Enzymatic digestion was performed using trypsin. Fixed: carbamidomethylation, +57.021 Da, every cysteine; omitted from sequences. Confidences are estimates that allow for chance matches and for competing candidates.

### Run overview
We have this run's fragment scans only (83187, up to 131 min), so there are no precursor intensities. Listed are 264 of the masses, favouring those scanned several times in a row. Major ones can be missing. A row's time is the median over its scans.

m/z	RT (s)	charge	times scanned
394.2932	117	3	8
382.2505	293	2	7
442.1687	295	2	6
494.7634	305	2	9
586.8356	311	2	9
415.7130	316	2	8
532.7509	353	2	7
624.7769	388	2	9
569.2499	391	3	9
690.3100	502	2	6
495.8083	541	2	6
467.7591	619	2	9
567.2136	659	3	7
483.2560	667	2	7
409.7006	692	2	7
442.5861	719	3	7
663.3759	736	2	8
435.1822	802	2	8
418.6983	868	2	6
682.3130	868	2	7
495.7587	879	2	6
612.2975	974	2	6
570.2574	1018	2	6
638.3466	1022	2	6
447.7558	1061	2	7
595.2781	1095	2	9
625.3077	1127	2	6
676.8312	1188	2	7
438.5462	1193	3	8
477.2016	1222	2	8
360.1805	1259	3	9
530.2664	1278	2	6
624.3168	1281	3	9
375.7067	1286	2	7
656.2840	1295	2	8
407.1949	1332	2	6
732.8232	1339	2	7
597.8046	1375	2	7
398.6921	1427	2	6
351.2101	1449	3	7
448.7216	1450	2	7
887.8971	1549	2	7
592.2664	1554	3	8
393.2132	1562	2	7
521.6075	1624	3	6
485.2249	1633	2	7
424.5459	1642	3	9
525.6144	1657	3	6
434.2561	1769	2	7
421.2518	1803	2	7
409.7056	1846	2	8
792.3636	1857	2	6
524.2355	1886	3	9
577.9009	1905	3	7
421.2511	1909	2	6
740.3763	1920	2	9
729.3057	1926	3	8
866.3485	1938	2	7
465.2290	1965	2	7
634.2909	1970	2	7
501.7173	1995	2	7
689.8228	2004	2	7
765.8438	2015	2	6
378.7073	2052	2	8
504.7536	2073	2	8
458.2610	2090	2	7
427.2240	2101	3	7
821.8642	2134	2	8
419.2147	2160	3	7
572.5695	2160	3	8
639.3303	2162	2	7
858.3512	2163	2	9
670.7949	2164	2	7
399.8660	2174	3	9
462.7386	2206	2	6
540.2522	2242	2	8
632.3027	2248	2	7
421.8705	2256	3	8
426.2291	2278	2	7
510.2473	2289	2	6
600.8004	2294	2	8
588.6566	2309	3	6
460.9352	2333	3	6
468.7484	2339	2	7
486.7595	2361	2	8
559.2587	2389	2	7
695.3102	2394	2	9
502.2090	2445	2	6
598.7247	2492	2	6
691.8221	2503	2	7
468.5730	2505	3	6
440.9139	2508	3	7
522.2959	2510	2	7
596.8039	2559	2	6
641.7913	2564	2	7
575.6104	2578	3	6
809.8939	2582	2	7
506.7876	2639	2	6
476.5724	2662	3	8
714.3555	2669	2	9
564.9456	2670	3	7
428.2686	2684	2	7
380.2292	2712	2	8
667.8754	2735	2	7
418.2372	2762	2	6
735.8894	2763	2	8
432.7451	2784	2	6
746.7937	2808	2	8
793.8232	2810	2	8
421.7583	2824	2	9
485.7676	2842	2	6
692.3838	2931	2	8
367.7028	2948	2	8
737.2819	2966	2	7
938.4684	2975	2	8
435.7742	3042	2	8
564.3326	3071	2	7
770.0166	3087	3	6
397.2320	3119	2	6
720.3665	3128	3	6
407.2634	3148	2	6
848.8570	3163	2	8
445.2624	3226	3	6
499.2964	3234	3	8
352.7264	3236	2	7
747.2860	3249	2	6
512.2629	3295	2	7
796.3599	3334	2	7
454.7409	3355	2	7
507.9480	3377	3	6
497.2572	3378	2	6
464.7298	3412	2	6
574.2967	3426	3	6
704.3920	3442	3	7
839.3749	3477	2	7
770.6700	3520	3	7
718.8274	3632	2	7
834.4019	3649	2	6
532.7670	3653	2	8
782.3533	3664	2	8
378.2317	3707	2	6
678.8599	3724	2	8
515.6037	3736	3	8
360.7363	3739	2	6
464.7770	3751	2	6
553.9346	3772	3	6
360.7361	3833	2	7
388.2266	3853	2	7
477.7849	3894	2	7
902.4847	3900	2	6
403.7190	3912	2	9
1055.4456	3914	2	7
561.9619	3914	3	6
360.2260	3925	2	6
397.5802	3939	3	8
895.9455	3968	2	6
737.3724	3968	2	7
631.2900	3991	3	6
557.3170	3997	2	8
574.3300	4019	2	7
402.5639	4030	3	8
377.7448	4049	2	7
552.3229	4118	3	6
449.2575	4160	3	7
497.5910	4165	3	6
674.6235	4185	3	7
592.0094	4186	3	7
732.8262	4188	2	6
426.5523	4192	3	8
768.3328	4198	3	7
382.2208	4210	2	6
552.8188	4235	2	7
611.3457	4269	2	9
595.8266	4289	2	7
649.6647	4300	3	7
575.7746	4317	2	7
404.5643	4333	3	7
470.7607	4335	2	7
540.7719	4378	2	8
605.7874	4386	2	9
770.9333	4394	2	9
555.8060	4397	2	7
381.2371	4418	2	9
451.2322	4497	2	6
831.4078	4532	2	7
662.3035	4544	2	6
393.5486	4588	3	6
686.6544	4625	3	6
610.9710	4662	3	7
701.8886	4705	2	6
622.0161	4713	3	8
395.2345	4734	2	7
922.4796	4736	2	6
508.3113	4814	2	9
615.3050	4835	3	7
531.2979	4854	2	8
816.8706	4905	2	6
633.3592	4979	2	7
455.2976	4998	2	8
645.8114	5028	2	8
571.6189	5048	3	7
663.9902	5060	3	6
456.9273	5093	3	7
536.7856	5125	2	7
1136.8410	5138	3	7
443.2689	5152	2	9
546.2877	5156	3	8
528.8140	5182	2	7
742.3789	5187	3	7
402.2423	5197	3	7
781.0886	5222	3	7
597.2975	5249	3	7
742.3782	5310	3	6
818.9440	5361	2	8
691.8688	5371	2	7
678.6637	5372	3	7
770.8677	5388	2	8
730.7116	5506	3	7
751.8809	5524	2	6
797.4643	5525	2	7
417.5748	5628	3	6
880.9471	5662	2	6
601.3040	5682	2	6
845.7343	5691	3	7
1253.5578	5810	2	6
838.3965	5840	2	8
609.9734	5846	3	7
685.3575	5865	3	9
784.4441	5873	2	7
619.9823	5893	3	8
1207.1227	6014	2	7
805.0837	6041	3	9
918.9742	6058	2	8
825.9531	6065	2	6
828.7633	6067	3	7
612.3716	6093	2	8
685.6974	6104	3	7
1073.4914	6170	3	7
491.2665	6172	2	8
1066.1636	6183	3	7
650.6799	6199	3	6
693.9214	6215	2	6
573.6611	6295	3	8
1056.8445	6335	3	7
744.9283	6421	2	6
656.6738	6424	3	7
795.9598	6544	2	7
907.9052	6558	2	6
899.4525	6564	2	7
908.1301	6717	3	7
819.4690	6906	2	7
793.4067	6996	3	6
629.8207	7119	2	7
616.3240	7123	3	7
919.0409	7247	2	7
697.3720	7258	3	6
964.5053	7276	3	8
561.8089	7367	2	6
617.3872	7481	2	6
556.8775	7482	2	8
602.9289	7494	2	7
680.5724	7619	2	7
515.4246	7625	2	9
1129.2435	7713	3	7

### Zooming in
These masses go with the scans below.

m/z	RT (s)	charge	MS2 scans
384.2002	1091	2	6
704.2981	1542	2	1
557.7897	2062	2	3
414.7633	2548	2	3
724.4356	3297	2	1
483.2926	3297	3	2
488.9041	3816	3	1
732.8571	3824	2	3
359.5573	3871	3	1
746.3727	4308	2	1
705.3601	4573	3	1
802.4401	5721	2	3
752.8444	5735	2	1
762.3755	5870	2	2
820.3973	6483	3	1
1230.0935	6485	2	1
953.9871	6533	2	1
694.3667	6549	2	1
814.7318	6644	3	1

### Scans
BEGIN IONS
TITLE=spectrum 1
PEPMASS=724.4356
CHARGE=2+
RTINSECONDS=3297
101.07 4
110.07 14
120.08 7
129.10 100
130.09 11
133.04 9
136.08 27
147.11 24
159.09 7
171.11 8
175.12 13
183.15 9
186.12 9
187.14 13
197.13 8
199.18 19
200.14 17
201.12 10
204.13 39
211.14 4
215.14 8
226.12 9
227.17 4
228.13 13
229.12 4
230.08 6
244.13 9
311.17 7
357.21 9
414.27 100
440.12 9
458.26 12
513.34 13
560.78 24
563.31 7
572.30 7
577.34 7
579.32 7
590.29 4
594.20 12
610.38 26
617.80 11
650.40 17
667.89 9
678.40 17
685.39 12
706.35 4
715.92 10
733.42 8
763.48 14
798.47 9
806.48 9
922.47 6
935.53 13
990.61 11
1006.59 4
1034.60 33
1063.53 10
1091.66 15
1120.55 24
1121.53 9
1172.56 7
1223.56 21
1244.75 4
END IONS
Assignments:
147.11	y1
204.13	y2
414.27	y4
513.34	y5
650.40	y6
763.48	y7
990.61	y9
1091.66	y10
610.38	y11 2+
667.89	y12 2+
229.12	b2
357.21	b3
458.26	b4
572.30	b5
685.39	b6
798.47	b7
935.53	b8
1034.60	b9
1244.75	b11
129.10	y1-H2O
130.09	y1-NH3
186.12	y2-H2O
201.12	a2
715.92	precursor-NH3 2+
171.11	int IG
183.15	int PI-CO
197.13	int VP
199.18	int II-CO
200.14	int NI-CO
211.14	int PI
227.17	int II
228.13	int NI
244.13	int DK
110.07	imm(H)
Best candidate: LDKTNIIHVPIGK
Confidence in the match: almost certain, 99%

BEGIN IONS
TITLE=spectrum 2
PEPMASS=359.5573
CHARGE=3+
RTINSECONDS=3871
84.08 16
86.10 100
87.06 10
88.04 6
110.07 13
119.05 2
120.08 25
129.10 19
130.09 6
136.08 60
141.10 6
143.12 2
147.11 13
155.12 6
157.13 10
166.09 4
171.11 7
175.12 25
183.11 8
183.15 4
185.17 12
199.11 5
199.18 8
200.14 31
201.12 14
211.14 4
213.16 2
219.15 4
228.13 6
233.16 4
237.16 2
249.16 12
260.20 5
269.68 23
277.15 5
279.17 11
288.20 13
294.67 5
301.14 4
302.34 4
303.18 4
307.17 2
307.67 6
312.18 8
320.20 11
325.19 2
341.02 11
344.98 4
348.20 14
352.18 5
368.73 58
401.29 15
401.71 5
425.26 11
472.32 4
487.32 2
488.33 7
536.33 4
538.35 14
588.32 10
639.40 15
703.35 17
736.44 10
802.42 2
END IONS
Assignments:
175.12	y1
288.20	y2
401.29	y3
538.35	y4
269.68	y4 2+
639.40	y5
320.20	y5 2+
736.44	y6
368.73	y6 2+
228.13	b2
87.06	a1
200.14	a2
171.11	int PT-CO
183.15	int LP-CO
199.11	int PT
211.14	int LP
86.10	imm(L/I)
110.07	imm(H)
Best candidate: NLLPTHILR
Confidence in the match: almost certain, 99%
Another precursor seems to contribute: YLVDYLHR (3+, m/z 360.19): b2 277.15, y2 312.18, y3 425.26, y4 588.32, y5 703.35, y6 802.42

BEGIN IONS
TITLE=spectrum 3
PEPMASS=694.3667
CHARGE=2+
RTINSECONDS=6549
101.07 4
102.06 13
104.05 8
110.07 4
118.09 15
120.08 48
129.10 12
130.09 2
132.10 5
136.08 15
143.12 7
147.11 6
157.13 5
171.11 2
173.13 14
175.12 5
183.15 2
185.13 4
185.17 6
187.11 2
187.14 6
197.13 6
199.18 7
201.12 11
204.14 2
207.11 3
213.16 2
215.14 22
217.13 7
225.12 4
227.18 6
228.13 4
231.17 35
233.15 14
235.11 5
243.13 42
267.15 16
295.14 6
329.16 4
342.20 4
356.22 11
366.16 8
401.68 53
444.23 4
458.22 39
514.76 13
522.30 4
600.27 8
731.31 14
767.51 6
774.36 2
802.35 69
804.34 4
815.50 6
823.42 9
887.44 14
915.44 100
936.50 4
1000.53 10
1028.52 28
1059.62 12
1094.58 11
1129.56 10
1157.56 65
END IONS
Assignments:
118.09	y1
231.17	y2
329.16	b3
731.31	b7
366.16	b7 2+
802.35	b8
401.68	b8 2+
915.44	b9
458.22	b9 2+
1028.52	b10
514.76	b10 2+
1157.56	b11
213.16	y2-H2O
342.20	y3-H2O
774.36	a8
887.44	a9
1000.53	a10
157.13	int AI-CO
185.13	int AI
199.18	int II-CO
215.14	int IE-CO
225.12	int IE-H2O
227.18	int II
243.13	int IE
356.22	int IIE
102.06	imm(E)
104.05	imm(M)
Best candidate: RGDAAP[Oxidation]M[Oxidation]AIIELV
Confidence in the match: more likely than not, 70%

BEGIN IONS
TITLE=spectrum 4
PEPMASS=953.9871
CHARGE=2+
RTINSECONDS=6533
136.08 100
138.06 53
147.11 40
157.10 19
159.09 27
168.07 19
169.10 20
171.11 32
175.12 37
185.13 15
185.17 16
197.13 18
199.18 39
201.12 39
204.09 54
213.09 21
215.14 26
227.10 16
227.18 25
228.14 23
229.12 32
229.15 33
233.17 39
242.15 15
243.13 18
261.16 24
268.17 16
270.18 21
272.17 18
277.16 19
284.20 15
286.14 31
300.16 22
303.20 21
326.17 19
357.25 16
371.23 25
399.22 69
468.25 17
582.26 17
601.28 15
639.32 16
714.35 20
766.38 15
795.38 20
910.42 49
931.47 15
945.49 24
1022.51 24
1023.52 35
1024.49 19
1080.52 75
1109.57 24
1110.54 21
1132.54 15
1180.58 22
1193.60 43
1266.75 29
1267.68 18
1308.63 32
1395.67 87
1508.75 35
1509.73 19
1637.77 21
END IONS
Assignments:
147.11	y1
303.20	y3
795.38	y7
910.42	y8
1023.52	y9
1080.52	y10
1193.60	y11
1308.63	y12
1395.67	y13
1508.75	y14
1637.77	y15
171.11	b2
270.18	b3
399.22	b4
714.35	b7
229.15	y2-NH3
945.49	precursor-NH3 2+
284.20	int LGL
286.14	int GVE
Best candidate: IGVEISDLGLDEFSEGVK
Confidence in the match: almost certain, 99%

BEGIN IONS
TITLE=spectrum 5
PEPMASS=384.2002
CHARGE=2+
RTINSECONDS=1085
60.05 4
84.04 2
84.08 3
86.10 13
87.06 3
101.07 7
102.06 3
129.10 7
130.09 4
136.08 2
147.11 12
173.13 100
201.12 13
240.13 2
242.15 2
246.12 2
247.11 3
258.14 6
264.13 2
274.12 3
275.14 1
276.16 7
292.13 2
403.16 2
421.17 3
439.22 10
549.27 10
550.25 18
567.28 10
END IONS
Assignments:
147.11	y1
276.16	y2
439.22	y3
567.28	y5
201.12	b2
258.14	b3
129.10	y1-H2O
130.09	y1-NH3
549.27	y5-H2O
550.25	y5-NH3
275.14	y5-H2O 2+
240.13	b3-H2O
173.13	a2
292.13	int GAY
421.17	int GAYE
84.04	imm(E-H2O)
84.08	imm(K-NH3)
102.06	imm(E)
136.08	imm(Y)
Best candidate: TVGAYEK
Confidence in the match: almost certain, 99%

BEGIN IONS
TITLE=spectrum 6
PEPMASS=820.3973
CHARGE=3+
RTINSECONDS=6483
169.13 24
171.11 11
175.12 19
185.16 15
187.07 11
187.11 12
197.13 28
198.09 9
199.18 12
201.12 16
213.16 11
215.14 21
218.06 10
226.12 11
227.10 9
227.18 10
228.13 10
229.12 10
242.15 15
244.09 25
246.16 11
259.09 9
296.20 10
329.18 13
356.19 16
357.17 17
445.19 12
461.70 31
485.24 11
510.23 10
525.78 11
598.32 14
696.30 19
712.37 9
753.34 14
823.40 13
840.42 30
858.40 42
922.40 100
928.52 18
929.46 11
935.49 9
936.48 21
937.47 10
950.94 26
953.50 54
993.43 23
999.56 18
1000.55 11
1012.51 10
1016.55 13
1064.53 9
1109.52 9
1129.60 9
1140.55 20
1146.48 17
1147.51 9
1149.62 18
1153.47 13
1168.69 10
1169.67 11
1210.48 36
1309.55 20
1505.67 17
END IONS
Assignments:
510.23	y4
696.30	y5
922.40	y7
461.70	y7 2+
993.43	y8
1153.47	y9
1210.48	y10
1309.55	y11
1505.67	y13
753.34	y13 2+
187.07	b2
244.09	b3
357.17	b4
485.24	b5
598.32	b6
712.37	b7
840.42	b8
953.50	b9
1149.62	b11
858.40	y7-CH4SO
1146.48	y10-CH4SO
823.40	b8-NH3
935.49	b9-H2O
936.48	b9-NH3
329.18	a4
169.13	int PV-CO
171.11	int GL
197.13	int PV
218.06	int GC
227.10	int PE
228.13	int IN
242.15	int LQ
296.20	int PVV
356.19	int QIN
Best candidate: DAGLQINQLPVVGCAPEWM[Oxidation]SEK isolated at M+1
Confidence in the match: almost certain, 98%

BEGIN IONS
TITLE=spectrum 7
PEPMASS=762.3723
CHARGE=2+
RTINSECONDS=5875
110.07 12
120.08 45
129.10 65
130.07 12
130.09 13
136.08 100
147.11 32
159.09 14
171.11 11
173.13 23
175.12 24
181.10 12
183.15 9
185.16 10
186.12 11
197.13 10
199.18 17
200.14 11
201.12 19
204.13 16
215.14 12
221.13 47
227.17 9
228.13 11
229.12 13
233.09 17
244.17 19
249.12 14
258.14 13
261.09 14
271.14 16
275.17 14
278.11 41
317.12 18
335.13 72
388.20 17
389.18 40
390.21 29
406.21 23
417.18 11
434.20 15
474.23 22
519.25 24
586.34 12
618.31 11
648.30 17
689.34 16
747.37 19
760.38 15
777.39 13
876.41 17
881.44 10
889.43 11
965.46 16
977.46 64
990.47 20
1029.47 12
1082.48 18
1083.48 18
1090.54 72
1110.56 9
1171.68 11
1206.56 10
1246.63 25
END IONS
Assignments:
147.11	y1
204.13	y2
390.21	y3
648.30	y5
747.37	y6
876.41	y7
977.46	y8
1090.54	y9
1246.63	y11
278.11	b2
335.13	b3
434.20	b4
129.10	y1-H2O
130.09	y1-NH3
186.12	y2-H2O
261.09	b2-NH3
317.12	b3-H2O
417.18	b4-NH3
406.21	a4
197.13	int IT-H2O
201.12	int EV-CO
215.14	int IT
229.12	int EV
271.14	int NGV
136.08	imm(Y)
159.09	imm(W)
Best candidate: YNGVITEVEEWGK
Confidence in the match: almost certain, 99%
Another precursor seems to contribute: TFDDVKFDNPLTEAAVEDQK (3+, m/z 761.37): b2 249.12, y2 275.17, y5 618.31, y6 689.34, y8 889.43, y9 990.47, b9 1082.48

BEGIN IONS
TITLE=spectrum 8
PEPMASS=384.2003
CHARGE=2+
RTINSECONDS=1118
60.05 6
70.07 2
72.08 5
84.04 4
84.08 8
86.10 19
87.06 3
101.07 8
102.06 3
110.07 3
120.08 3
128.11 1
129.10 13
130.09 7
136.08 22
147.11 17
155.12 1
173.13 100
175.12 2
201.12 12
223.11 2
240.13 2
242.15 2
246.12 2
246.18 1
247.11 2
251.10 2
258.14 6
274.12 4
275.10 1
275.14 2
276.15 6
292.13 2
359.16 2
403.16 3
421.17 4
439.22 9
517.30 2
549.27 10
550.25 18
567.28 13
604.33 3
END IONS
The same precursor as scan 5. The peaks in common include scan 5's b2, b3, y1, y2, y3 and y5.
Assignments:
147.11	y1
276.15	y2
439.22	y3
567.28	y5
201.12	b2
258.14	b3
129.10	y1-H2O
130.09	y1-NH3
549.27	y5-H2O
550.25	y5-NH3
275.14	y5-H2O 2+
240.13	b3-H2O
173.13	a2
292.13	int GAY
421.17	int GAYE
72.08	imm(V)
84.04	imm(E-H2O)
84.08	imm(K-NH3)
102.06	imm(E)
136.08	imm(Y)
Best candidate: TVGAYEK
Confidence in the match: highly likely, 95%

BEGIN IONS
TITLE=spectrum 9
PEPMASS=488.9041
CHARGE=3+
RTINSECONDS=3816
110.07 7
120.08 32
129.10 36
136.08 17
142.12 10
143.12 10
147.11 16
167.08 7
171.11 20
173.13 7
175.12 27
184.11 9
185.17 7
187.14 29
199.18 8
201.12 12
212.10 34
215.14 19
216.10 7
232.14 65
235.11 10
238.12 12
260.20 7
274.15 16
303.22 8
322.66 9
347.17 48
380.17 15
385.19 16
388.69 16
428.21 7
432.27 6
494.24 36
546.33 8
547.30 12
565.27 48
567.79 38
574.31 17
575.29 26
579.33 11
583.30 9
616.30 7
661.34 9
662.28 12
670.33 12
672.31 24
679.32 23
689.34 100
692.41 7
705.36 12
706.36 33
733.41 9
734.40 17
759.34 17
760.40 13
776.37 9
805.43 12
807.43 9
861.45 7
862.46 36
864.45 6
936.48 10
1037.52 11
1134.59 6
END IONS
Assignments:
175.12	y1
232.14	y2
347.17	y3
494.24	y4
565.27	y5
679.32	y6
776.37	y7
388.69	y7 2+
575.29	b5
689.34	b6
759.34	y7-NH3
380.17	y7-NH3 2+
672.31	b6-NH3
385.19	b7-NH3 2+
235.11	a2
547.30	a5
661.34	a6
184.11	int NP-CO
212.10	int NP
120.08	imm(F)
Best candidate: DFRGVNPNAFDGR
Confidence in the match: almost certain, 99%

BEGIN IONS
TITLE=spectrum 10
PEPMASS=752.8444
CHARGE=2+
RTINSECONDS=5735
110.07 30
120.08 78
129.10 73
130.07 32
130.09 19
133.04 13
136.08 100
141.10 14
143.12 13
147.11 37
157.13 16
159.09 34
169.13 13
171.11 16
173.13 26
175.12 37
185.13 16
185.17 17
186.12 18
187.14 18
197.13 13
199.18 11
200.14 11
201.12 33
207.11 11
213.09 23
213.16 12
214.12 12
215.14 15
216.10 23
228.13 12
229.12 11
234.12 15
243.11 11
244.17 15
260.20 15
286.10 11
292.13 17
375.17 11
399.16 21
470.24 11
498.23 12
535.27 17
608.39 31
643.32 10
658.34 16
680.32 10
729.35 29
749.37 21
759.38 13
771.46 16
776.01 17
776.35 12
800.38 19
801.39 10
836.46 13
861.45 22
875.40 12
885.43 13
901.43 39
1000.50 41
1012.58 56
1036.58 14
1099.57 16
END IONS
Assignments: no assignments
Best candidate: unassigned

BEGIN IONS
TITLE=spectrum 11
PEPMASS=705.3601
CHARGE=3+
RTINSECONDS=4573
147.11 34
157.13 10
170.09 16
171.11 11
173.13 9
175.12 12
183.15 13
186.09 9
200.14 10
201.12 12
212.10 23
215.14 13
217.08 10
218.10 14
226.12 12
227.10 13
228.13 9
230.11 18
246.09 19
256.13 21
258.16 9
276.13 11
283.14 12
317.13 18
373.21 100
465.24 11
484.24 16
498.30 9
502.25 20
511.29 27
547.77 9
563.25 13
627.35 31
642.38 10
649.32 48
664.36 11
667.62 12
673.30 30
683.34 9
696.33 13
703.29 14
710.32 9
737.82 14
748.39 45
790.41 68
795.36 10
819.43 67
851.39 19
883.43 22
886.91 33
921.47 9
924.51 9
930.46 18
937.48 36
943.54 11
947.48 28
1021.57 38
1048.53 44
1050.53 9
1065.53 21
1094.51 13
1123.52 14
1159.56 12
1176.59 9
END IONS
Assignments:
147.11	y1
373.21	y3
502.25	y4
649.32	y5
748.39	y6
819.43	y7
947.48	y8
1048.53	y9
1176.59	y10
498.30	b6
627.35	b7
790.41	b8
937.48	b9
1065.53	b10
683.34	b13 2+
484.24	y4-H2O
930.46	y8-NH3
465.24	y8-H2O 2+
1159.56	y10-NH3
171.11	int VA
212.10	int QT-H2O
227.10	int EP
230.11	int QT
276.13	int FQ
Best candidate: KVAAGAEYFQTQAVFEPEK isolated at M+1
Confidence in the match: almost certain, 99%

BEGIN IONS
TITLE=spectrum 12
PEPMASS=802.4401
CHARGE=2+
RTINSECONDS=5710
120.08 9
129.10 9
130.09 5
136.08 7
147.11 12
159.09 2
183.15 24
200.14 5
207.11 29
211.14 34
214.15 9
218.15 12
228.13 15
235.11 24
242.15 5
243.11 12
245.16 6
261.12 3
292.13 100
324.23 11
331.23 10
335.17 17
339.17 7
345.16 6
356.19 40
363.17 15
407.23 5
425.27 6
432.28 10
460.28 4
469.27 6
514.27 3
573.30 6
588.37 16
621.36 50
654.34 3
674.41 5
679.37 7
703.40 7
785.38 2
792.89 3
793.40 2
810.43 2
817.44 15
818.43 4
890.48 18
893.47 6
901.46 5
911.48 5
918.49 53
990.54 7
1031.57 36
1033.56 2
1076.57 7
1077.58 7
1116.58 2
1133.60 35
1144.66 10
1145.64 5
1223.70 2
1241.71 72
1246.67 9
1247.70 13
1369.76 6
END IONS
Assignments: no assignments
Best candidate: unidentified

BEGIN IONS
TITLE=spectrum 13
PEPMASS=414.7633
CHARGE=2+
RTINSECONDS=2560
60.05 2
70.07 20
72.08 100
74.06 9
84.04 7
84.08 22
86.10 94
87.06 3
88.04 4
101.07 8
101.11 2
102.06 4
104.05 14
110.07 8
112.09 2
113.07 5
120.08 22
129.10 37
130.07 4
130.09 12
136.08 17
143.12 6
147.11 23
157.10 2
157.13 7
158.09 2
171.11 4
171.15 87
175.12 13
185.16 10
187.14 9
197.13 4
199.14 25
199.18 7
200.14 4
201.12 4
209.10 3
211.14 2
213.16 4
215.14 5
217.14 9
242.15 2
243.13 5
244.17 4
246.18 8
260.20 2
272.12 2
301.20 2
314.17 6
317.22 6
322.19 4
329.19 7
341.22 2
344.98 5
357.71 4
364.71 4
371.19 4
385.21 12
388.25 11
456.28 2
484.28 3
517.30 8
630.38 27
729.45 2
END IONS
Assignments:
147.11	y1
246.18	y2
317.22	y3
388.25	y4
517.30	y5
630.38	y6
729.45	y7
199.14	b2
129.10	y1-H2O
130.09	y1-NH3
171.15	a2
143.12	int AV-CO
171.11	int AV
185.16	int VL-CO
213.16	int VL
215.14	int LE-CO
242.15	int AAV
243.13	int LE
272.12	int EAA
314.17	int LEA
371.19	int EAAV
385.21	int LEAA
72.08	imm(V)
84.04	imm(E-H2O)
84.08	imm(K-NH3)
86.10	imm(L/I)
101.11	imm(K)
102.06	imm(E)
Best candidate: VVLEAAVK
Confidence in the match: almost certain, 98%

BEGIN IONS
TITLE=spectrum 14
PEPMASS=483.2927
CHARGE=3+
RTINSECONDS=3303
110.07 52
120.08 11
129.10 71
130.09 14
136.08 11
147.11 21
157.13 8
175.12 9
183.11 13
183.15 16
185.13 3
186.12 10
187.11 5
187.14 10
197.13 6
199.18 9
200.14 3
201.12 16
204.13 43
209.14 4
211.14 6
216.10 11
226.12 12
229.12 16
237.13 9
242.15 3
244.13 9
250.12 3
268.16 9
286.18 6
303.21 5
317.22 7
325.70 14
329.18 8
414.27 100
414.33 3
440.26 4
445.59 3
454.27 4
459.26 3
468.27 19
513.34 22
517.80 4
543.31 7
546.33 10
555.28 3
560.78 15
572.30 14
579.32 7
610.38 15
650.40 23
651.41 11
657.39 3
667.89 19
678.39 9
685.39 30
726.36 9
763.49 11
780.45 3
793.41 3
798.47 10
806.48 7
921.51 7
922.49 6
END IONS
Same neutral mass as scan 1, at another charge and at about the same time. The peaks in common include scan 1's y1, y2, y4, y5, y6, y7, y11 2+ and y12 2+.
Assignments:
147.11	y1
204.13	y2
317.22	y3
414.27	y4
513.34	y5
650.40	y6
325.70	y6 2+
763.49	y7
546.33	y10 2+
610.38	y11 2+
667.89	y12 2+
445.59	y12 3+
229.12	b2
572.30	b5
685.39	b6
798.47	b7
468.27	b8 2+
517.80	b9 2+
129.10	y1-H2O
130.09	y1-NH3
186.12	y2-H2O
187.11	y2-NH3
555.28	b5-NH3
459.26	b8-H2O 2+
201.12	a2
657.39	a6
183.15	int PI-CO
197.13	int VP
209.14	int HV-CO
211.14	int PI
216.10	int TN
237.13	int HV
244.13	int DK
268.16	int PIG
329.18	int TNI
110.07	imm(H)
Best candidate: LDKTNIIHVPIGK
Confidence in the match: almost certain, 99%

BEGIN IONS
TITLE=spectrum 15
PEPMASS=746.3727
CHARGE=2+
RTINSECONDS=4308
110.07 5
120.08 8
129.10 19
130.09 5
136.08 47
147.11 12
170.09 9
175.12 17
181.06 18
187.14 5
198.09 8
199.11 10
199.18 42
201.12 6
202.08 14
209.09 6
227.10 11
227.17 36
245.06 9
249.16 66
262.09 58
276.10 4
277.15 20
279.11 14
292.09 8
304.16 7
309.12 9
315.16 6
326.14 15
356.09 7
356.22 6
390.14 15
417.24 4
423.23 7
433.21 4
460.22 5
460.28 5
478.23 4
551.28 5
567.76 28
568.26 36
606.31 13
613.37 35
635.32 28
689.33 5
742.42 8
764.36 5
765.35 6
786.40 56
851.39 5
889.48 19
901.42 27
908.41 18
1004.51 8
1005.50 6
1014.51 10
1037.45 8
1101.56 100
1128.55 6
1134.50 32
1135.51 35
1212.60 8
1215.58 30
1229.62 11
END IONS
Assignments:
147.11	y1
460.28	y4
786.40	y7
901.42	y8
1014.51	y9
1128.55	y10
1215.58	y11
277.15	b2
478.23	b4
129.10	y1-H2O
130.09	y1-NH3
460.22	b4-H2O
249.16	a2
315.16	int ISN
136.08	imm(Y)
Best candidate: YISNIDPNDLAEK
Confidence in the match: almost certain, 99%
Another precursor seems to contribute: NM[Oxidation]QPDFEPVIER (2+, m/z 745.85): y1 175.12, b2 262.09, y2 304.16, b3 390.14, y3 417.24, y5 613.37, y7 889.48, y9 1101.56, y10 1229.62

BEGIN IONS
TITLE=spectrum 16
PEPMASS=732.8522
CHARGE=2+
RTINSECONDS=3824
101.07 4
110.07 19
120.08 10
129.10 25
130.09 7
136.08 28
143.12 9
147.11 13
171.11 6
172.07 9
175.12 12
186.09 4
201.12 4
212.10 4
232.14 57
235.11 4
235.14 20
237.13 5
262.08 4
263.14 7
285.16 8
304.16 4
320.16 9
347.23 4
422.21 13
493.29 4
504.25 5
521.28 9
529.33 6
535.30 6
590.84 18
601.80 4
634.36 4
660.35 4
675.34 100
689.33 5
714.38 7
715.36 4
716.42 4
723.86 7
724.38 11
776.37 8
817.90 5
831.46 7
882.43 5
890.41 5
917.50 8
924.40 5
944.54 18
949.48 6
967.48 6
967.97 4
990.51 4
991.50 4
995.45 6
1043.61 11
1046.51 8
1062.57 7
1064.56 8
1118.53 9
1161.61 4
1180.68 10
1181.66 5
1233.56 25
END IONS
The same neutral mass as scan 9, in a different charge state and at about the same time. The peaks in common include scan 9's b6, y1, y2 and y7.
Assignments:
175.12	y1
232.14	y2
776.37	y7
890.41	y8
1046.51	y10
601.80	y11 2+
675.34	y12 2+
689.33	b6
1118.53	b10
1233.56	b11
882.43	b8-H2O
235.11	a2
120.08	imm(F)
Best candidate: DFRGVNPNAFDGR
Confidence in the match: almost certain, 99%
Another precursor seems to contribute: NGIHVIDLQQTVK (2+, m/z 732.91): y1 147.11, b2 172.07, b3 285.16, y3 347.23, b4 422.21, b5 521.28, b6 634.36, y7 831.46, y8 944.54, y9 1043.61

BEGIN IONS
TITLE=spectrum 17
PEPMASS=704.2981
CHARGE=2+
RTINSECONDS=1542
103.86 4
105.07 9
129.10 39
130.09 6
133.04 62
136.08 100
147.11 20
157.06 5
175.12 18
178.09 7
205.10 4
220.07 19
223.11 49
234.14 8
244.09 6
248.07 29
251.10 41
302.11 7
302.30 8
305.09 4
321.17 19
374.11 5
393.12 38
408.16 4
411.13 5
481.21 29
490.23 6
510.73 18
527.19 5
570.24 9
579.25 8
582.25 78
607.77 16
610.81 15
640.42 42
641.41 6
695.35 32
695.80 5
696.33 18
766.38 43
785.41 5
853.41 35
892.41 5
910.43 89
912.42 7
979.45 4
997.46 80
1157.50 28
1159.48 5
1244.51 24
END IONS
Assignments:
147.11	y1
234.14	y2
321.17	y3
481.21	y4
582.25	y5
695.35	y6
766.38	y7
853.41	y8
910.43	y9
997.46	y10
1157.50	y11
579.25	y11 2+
1244.51	y12
251.10	b2
411.13	b3
129.10	y1-H2O
130.09	y1-NH3
892.41	y9-H2O
979.45	y10-H2O
490.23	y10-H2O 2+
570.24	y11-H2O 2+
393.12	b3-H2O
223.11	a2
220.07	int SC-CO
248.07	int SC
305.09	int CSG
133.04	imm(C(cam))
136.08	imm(Y)
Best candidate: YSCSGSAITCSSK
Confidence in the match: almost certain, 99%

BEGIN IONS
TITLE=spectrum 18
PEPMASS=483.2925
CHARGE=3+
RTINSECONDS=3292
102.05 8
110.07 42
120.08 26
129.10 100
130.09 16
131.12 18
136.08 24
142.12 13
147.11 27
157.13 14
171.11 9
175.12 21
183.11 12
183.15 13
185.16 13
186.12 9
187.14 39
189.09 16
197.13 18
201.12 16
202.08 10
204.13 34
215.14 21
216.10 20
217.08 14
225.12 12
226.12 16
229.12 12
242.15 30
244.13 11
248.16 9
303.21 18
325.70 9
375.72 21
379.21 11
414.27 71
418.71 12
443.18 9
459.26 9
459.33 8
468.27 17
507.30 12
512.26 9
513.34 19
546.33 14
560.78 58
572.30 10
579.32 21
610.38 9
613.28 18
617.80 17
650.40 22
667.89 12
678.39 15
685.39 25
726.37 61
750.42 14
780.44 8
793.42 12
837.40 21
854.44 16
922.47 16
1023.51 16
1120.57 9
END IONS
The same precursor as scan 14 and at about the same time. Shared peaks include that scan's y2, y4, y5, y6, y6 2+, y10 2+, y11 2+ and y12 2+.
Assignments:
147.11	y1
204.13	y2
414.27	y4
513.34	y5
650.40	y6
325.70	y6 2+
546.33	y10 2+
610.38	y11 2+
667.89	y12 2+
229.12	b2
572.30	b5
685.39	b6
468.27	b8 2+
129.10	y1-H2O
130.09	y1-NH3
186.12	y2-H2O
201.12	a2
110.07	imm(H)
Best candidate: LDKTNIIHVPIGK
Confidence in the match: almost certain, 99%
Another precursor seems to contribute: LTNPTEDVFEKR (3+, m/z 483.58): y1 175.12, b2 215.14, y2 303.21, y4 579.32, y5 678.39, y6 793.42, y7 922.47, y8 1023.51, y9 1120.57

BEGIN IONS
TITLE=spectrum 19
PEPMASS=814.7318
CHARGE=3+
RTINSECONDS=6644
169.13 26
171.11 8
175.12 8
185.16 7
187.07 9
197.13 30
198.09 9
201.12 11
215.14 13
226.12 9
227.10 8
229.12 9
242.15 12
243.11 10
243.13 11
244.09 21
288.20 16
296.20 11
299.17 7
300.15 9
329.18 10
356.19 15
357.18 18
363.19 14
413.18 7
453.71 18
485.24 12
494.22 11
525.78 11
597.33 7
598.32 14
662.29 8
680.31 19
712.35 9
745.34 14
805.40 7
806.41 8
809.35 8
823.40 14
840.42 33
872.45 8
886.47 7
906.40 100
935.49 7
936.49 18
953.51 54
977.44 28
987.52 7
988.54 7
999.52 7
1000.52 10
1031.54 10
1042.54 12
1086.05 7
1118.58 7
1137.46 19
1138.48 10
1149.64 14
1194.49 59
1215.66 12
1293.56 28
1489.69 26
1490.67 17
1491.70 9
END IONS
Assignments:
363.19	y3
494.22	y4
680.31	y5
809.35	y6
906.40	y7
453.71	y7 2+
977.44	y8
1137.46	y9
1194.49	y10
1293.56	y11
1489.69	y13
745.34	y13 2+
187.07	b2
244.09	b3
357.18	b4
485.24	b5
598.32	b6
712.35	b7
840.42	b8
953.51	b9
1149.64	b11
662.29	y5-H2O
823.40	b8-NH3
935.49	b9-H2O
936.49	b9-NH3
329.18	a4
169.13	int PV-CO
171.11	int GL
197.13	int PV
227.10	int PE
242.15	int LQ
243.11	int NQ
296.20	int PVV
299.17	int GLQ
356.19	int QIN
413.18	int PEW
Best candidate: DAGLQINQLPVVGCAPEWMSEK
Confidence in the match: almost certain, 99%

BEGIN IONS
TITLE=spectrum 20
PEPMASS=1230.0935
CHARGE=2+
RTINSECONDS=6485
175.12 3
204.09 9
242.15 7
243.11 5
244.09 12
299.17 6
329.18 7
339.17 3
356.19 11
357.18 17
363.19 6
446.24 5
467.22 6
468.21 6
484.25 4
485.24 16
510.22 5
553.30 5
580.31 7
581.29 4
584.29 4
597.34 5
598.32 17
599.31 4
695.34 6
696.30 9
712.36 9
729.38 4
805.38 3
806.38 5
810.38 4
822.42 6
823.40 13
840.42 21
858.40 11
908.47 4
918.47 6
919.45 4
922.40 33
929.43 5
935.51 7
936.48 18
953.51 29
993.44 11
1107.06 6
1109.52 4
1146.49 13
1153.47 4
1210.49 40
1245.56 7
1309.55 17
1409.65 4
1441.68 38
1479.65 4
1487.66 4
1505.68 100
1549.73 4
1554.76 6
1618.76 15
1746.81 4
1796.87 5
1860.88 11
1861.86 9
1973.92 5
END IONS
Assignments:
363.19	y3
510.22	y4
696.30	y5
922.40	y7
993.44	y8
1153.47	y9
1210.49	y10
1309.55	y11
1505.68	y13
1618.76	y14
1746.81	y15
1973.92	y17
244.09	b3
357.18	b4
485.24	b5
598.32	b6
712.36	b7
840.42	b8
953.51	b9
858.40	y7-CH4SO
929.43	y8-CH4SO
1146.49	y10-CH4SO
1245.56	y11-CH4SO
1441.68	y13-CH4SO
1487.66	y13-H2O
1554.76	y14-CH4SO
1796.87	y16-CH4SO
339.17	b4-H2O
467.22	b5-H2O
468.21	b5-NH3
580.31	b6-H2O
581.29	b6-NH3
695.34	b7-NH3
822.42	b8-H2O
823.40	b8-NH3
936.48	b9-NH3
329.18	a4
242.15	int LQ
243.11	int NQ
299.17	int GLQ
356.19	int QIN
484.25	int QINQ
Best candidate: DAGLQINQLPVVGCAPEWM[Oxidation]SEK isolated at M+1
Confidence in the match: almost certain, 98%

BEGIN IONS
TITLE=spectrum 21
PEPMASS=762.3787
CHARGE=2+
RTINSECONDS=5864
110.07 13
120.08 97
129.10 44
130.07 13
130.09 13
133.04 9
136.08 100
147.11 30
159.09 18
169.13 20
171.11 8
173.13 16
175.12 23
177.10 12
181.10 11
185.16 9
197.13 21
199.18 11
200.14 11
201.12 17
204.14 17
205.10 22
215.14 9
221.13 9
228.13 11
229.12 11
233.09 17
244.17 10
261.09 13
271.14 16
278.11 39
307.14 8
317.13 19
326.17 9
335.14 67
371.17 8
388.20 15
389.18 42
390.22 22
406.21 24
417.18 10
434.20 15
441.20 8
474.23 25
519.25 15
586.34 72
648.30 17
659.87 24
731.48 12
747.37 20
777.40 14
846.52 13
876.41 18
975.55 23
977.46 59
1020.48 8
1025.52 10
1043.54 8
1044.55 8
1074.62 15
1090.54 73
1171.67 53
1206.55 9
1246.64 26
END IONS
The same precursor as scan 7 and at about the same time. Shared peaks include that scan's y2, y3, y5, y6, y7, y8, y9 and y11.
Assignments:
147.11	y1
204.14	y2
390.22	y3
519.25	y4
648.30	y5
747.37	y6
876.41	y7
977.46	y8
1090.54	y9
1246.64	y11
278.11	b2
335.14	b3
434.20	b4
129.10	y1-H2O
130.09	y1-NH3
261.09	b2-NH3
317.13	b3-H2O
417.18	b4-NH3
307.14	a3
406.21	a4
197.13	int IT-H2O
201.12	int EV-CO
215.14	int IT
229.12	int EV
271.14	int NGV
136.08	imm(Y)
159.09	imm(W)
Best candidate: YNGVITEVEEWGK
Confidence in the match: highly likely, 90%

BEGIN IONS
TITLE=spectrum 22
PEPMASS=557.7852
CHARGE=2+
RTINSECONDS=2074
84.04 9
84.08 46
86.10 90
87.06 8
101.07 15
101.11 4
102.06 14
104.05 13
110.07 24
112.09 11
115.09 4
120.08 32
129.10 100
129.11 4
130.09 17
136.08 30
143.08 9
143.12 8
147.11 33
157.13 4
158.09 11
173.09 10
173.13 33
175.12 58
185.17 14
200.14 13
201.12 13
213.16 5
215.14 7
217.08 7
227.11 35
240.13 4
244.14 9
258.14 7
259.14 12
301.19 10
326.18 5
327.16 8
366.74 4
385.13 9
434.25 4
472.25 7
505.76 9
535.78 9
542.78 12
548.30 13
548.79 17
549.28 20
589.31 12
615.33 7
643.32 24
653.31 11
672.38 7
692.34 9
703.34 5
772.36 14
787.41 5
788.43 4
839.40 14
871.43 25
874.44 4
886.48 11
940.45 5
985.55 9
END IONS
Assignments:
175.12	y1
643.32	y5
772.36	y6
871.43	y7
244.14	b2
472.25	b4
692.34	b6
839.40	b7
940.45	b8
158.09	y1-NH3
259.14	y2-NH3
505.76	y8-NH3 2+
227.11	b2-NH3
326.18	b3-NH3
84.04	imm(E-H2O)
102.06	imm(E)
112.09	imm(R-NH3)
120.08	imm(F)
129.11	imm(R)
136.08	imm(Y)
Best candidate: SRVEGYFTR
Confidence in the match: almost certain, 99%

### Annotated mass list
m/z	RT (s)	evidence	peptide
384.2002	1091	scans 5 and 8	TVGAYEK
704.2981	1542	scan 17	YSCSGSAITCSSK
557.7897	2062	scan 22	SRVEGYFTR
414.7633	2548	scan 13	VVLEAAVK
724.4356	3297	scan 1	LDKTNIIHVPIGK
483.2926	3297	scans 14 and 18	LDKTNIIHVPIGK
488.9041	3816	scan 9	DFRGVNPNAFDGR
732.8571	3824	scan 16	DFRGVNPNAFDGR
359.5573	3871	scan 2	NLLPTHILR
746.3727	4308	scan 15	YISNIDPNDLAEK
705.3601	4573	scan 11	KVAAGAEYFQTQAVFEPEK isolated at M+1
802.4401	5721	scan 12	unknown
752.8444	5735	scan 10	unknown
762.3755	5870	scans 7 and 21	YNGVITEVEEWGK
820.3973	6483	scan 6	DAGLQINQLPVVGCAPEWM[Oxidation]SEK isolated at M+1
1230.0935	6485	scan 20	DAGLQINQLPVVGCAPEWM[Oxidation]SEK isolated at M+1
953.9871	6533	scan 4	IGVEISDLGLDEFSEGVK
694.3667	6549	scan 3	RGDAAP[Oxidation]M[Oxidation]AIIELV (uncertain)
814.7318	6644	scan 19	DAGLQINQLPVVGCAPEWMSEK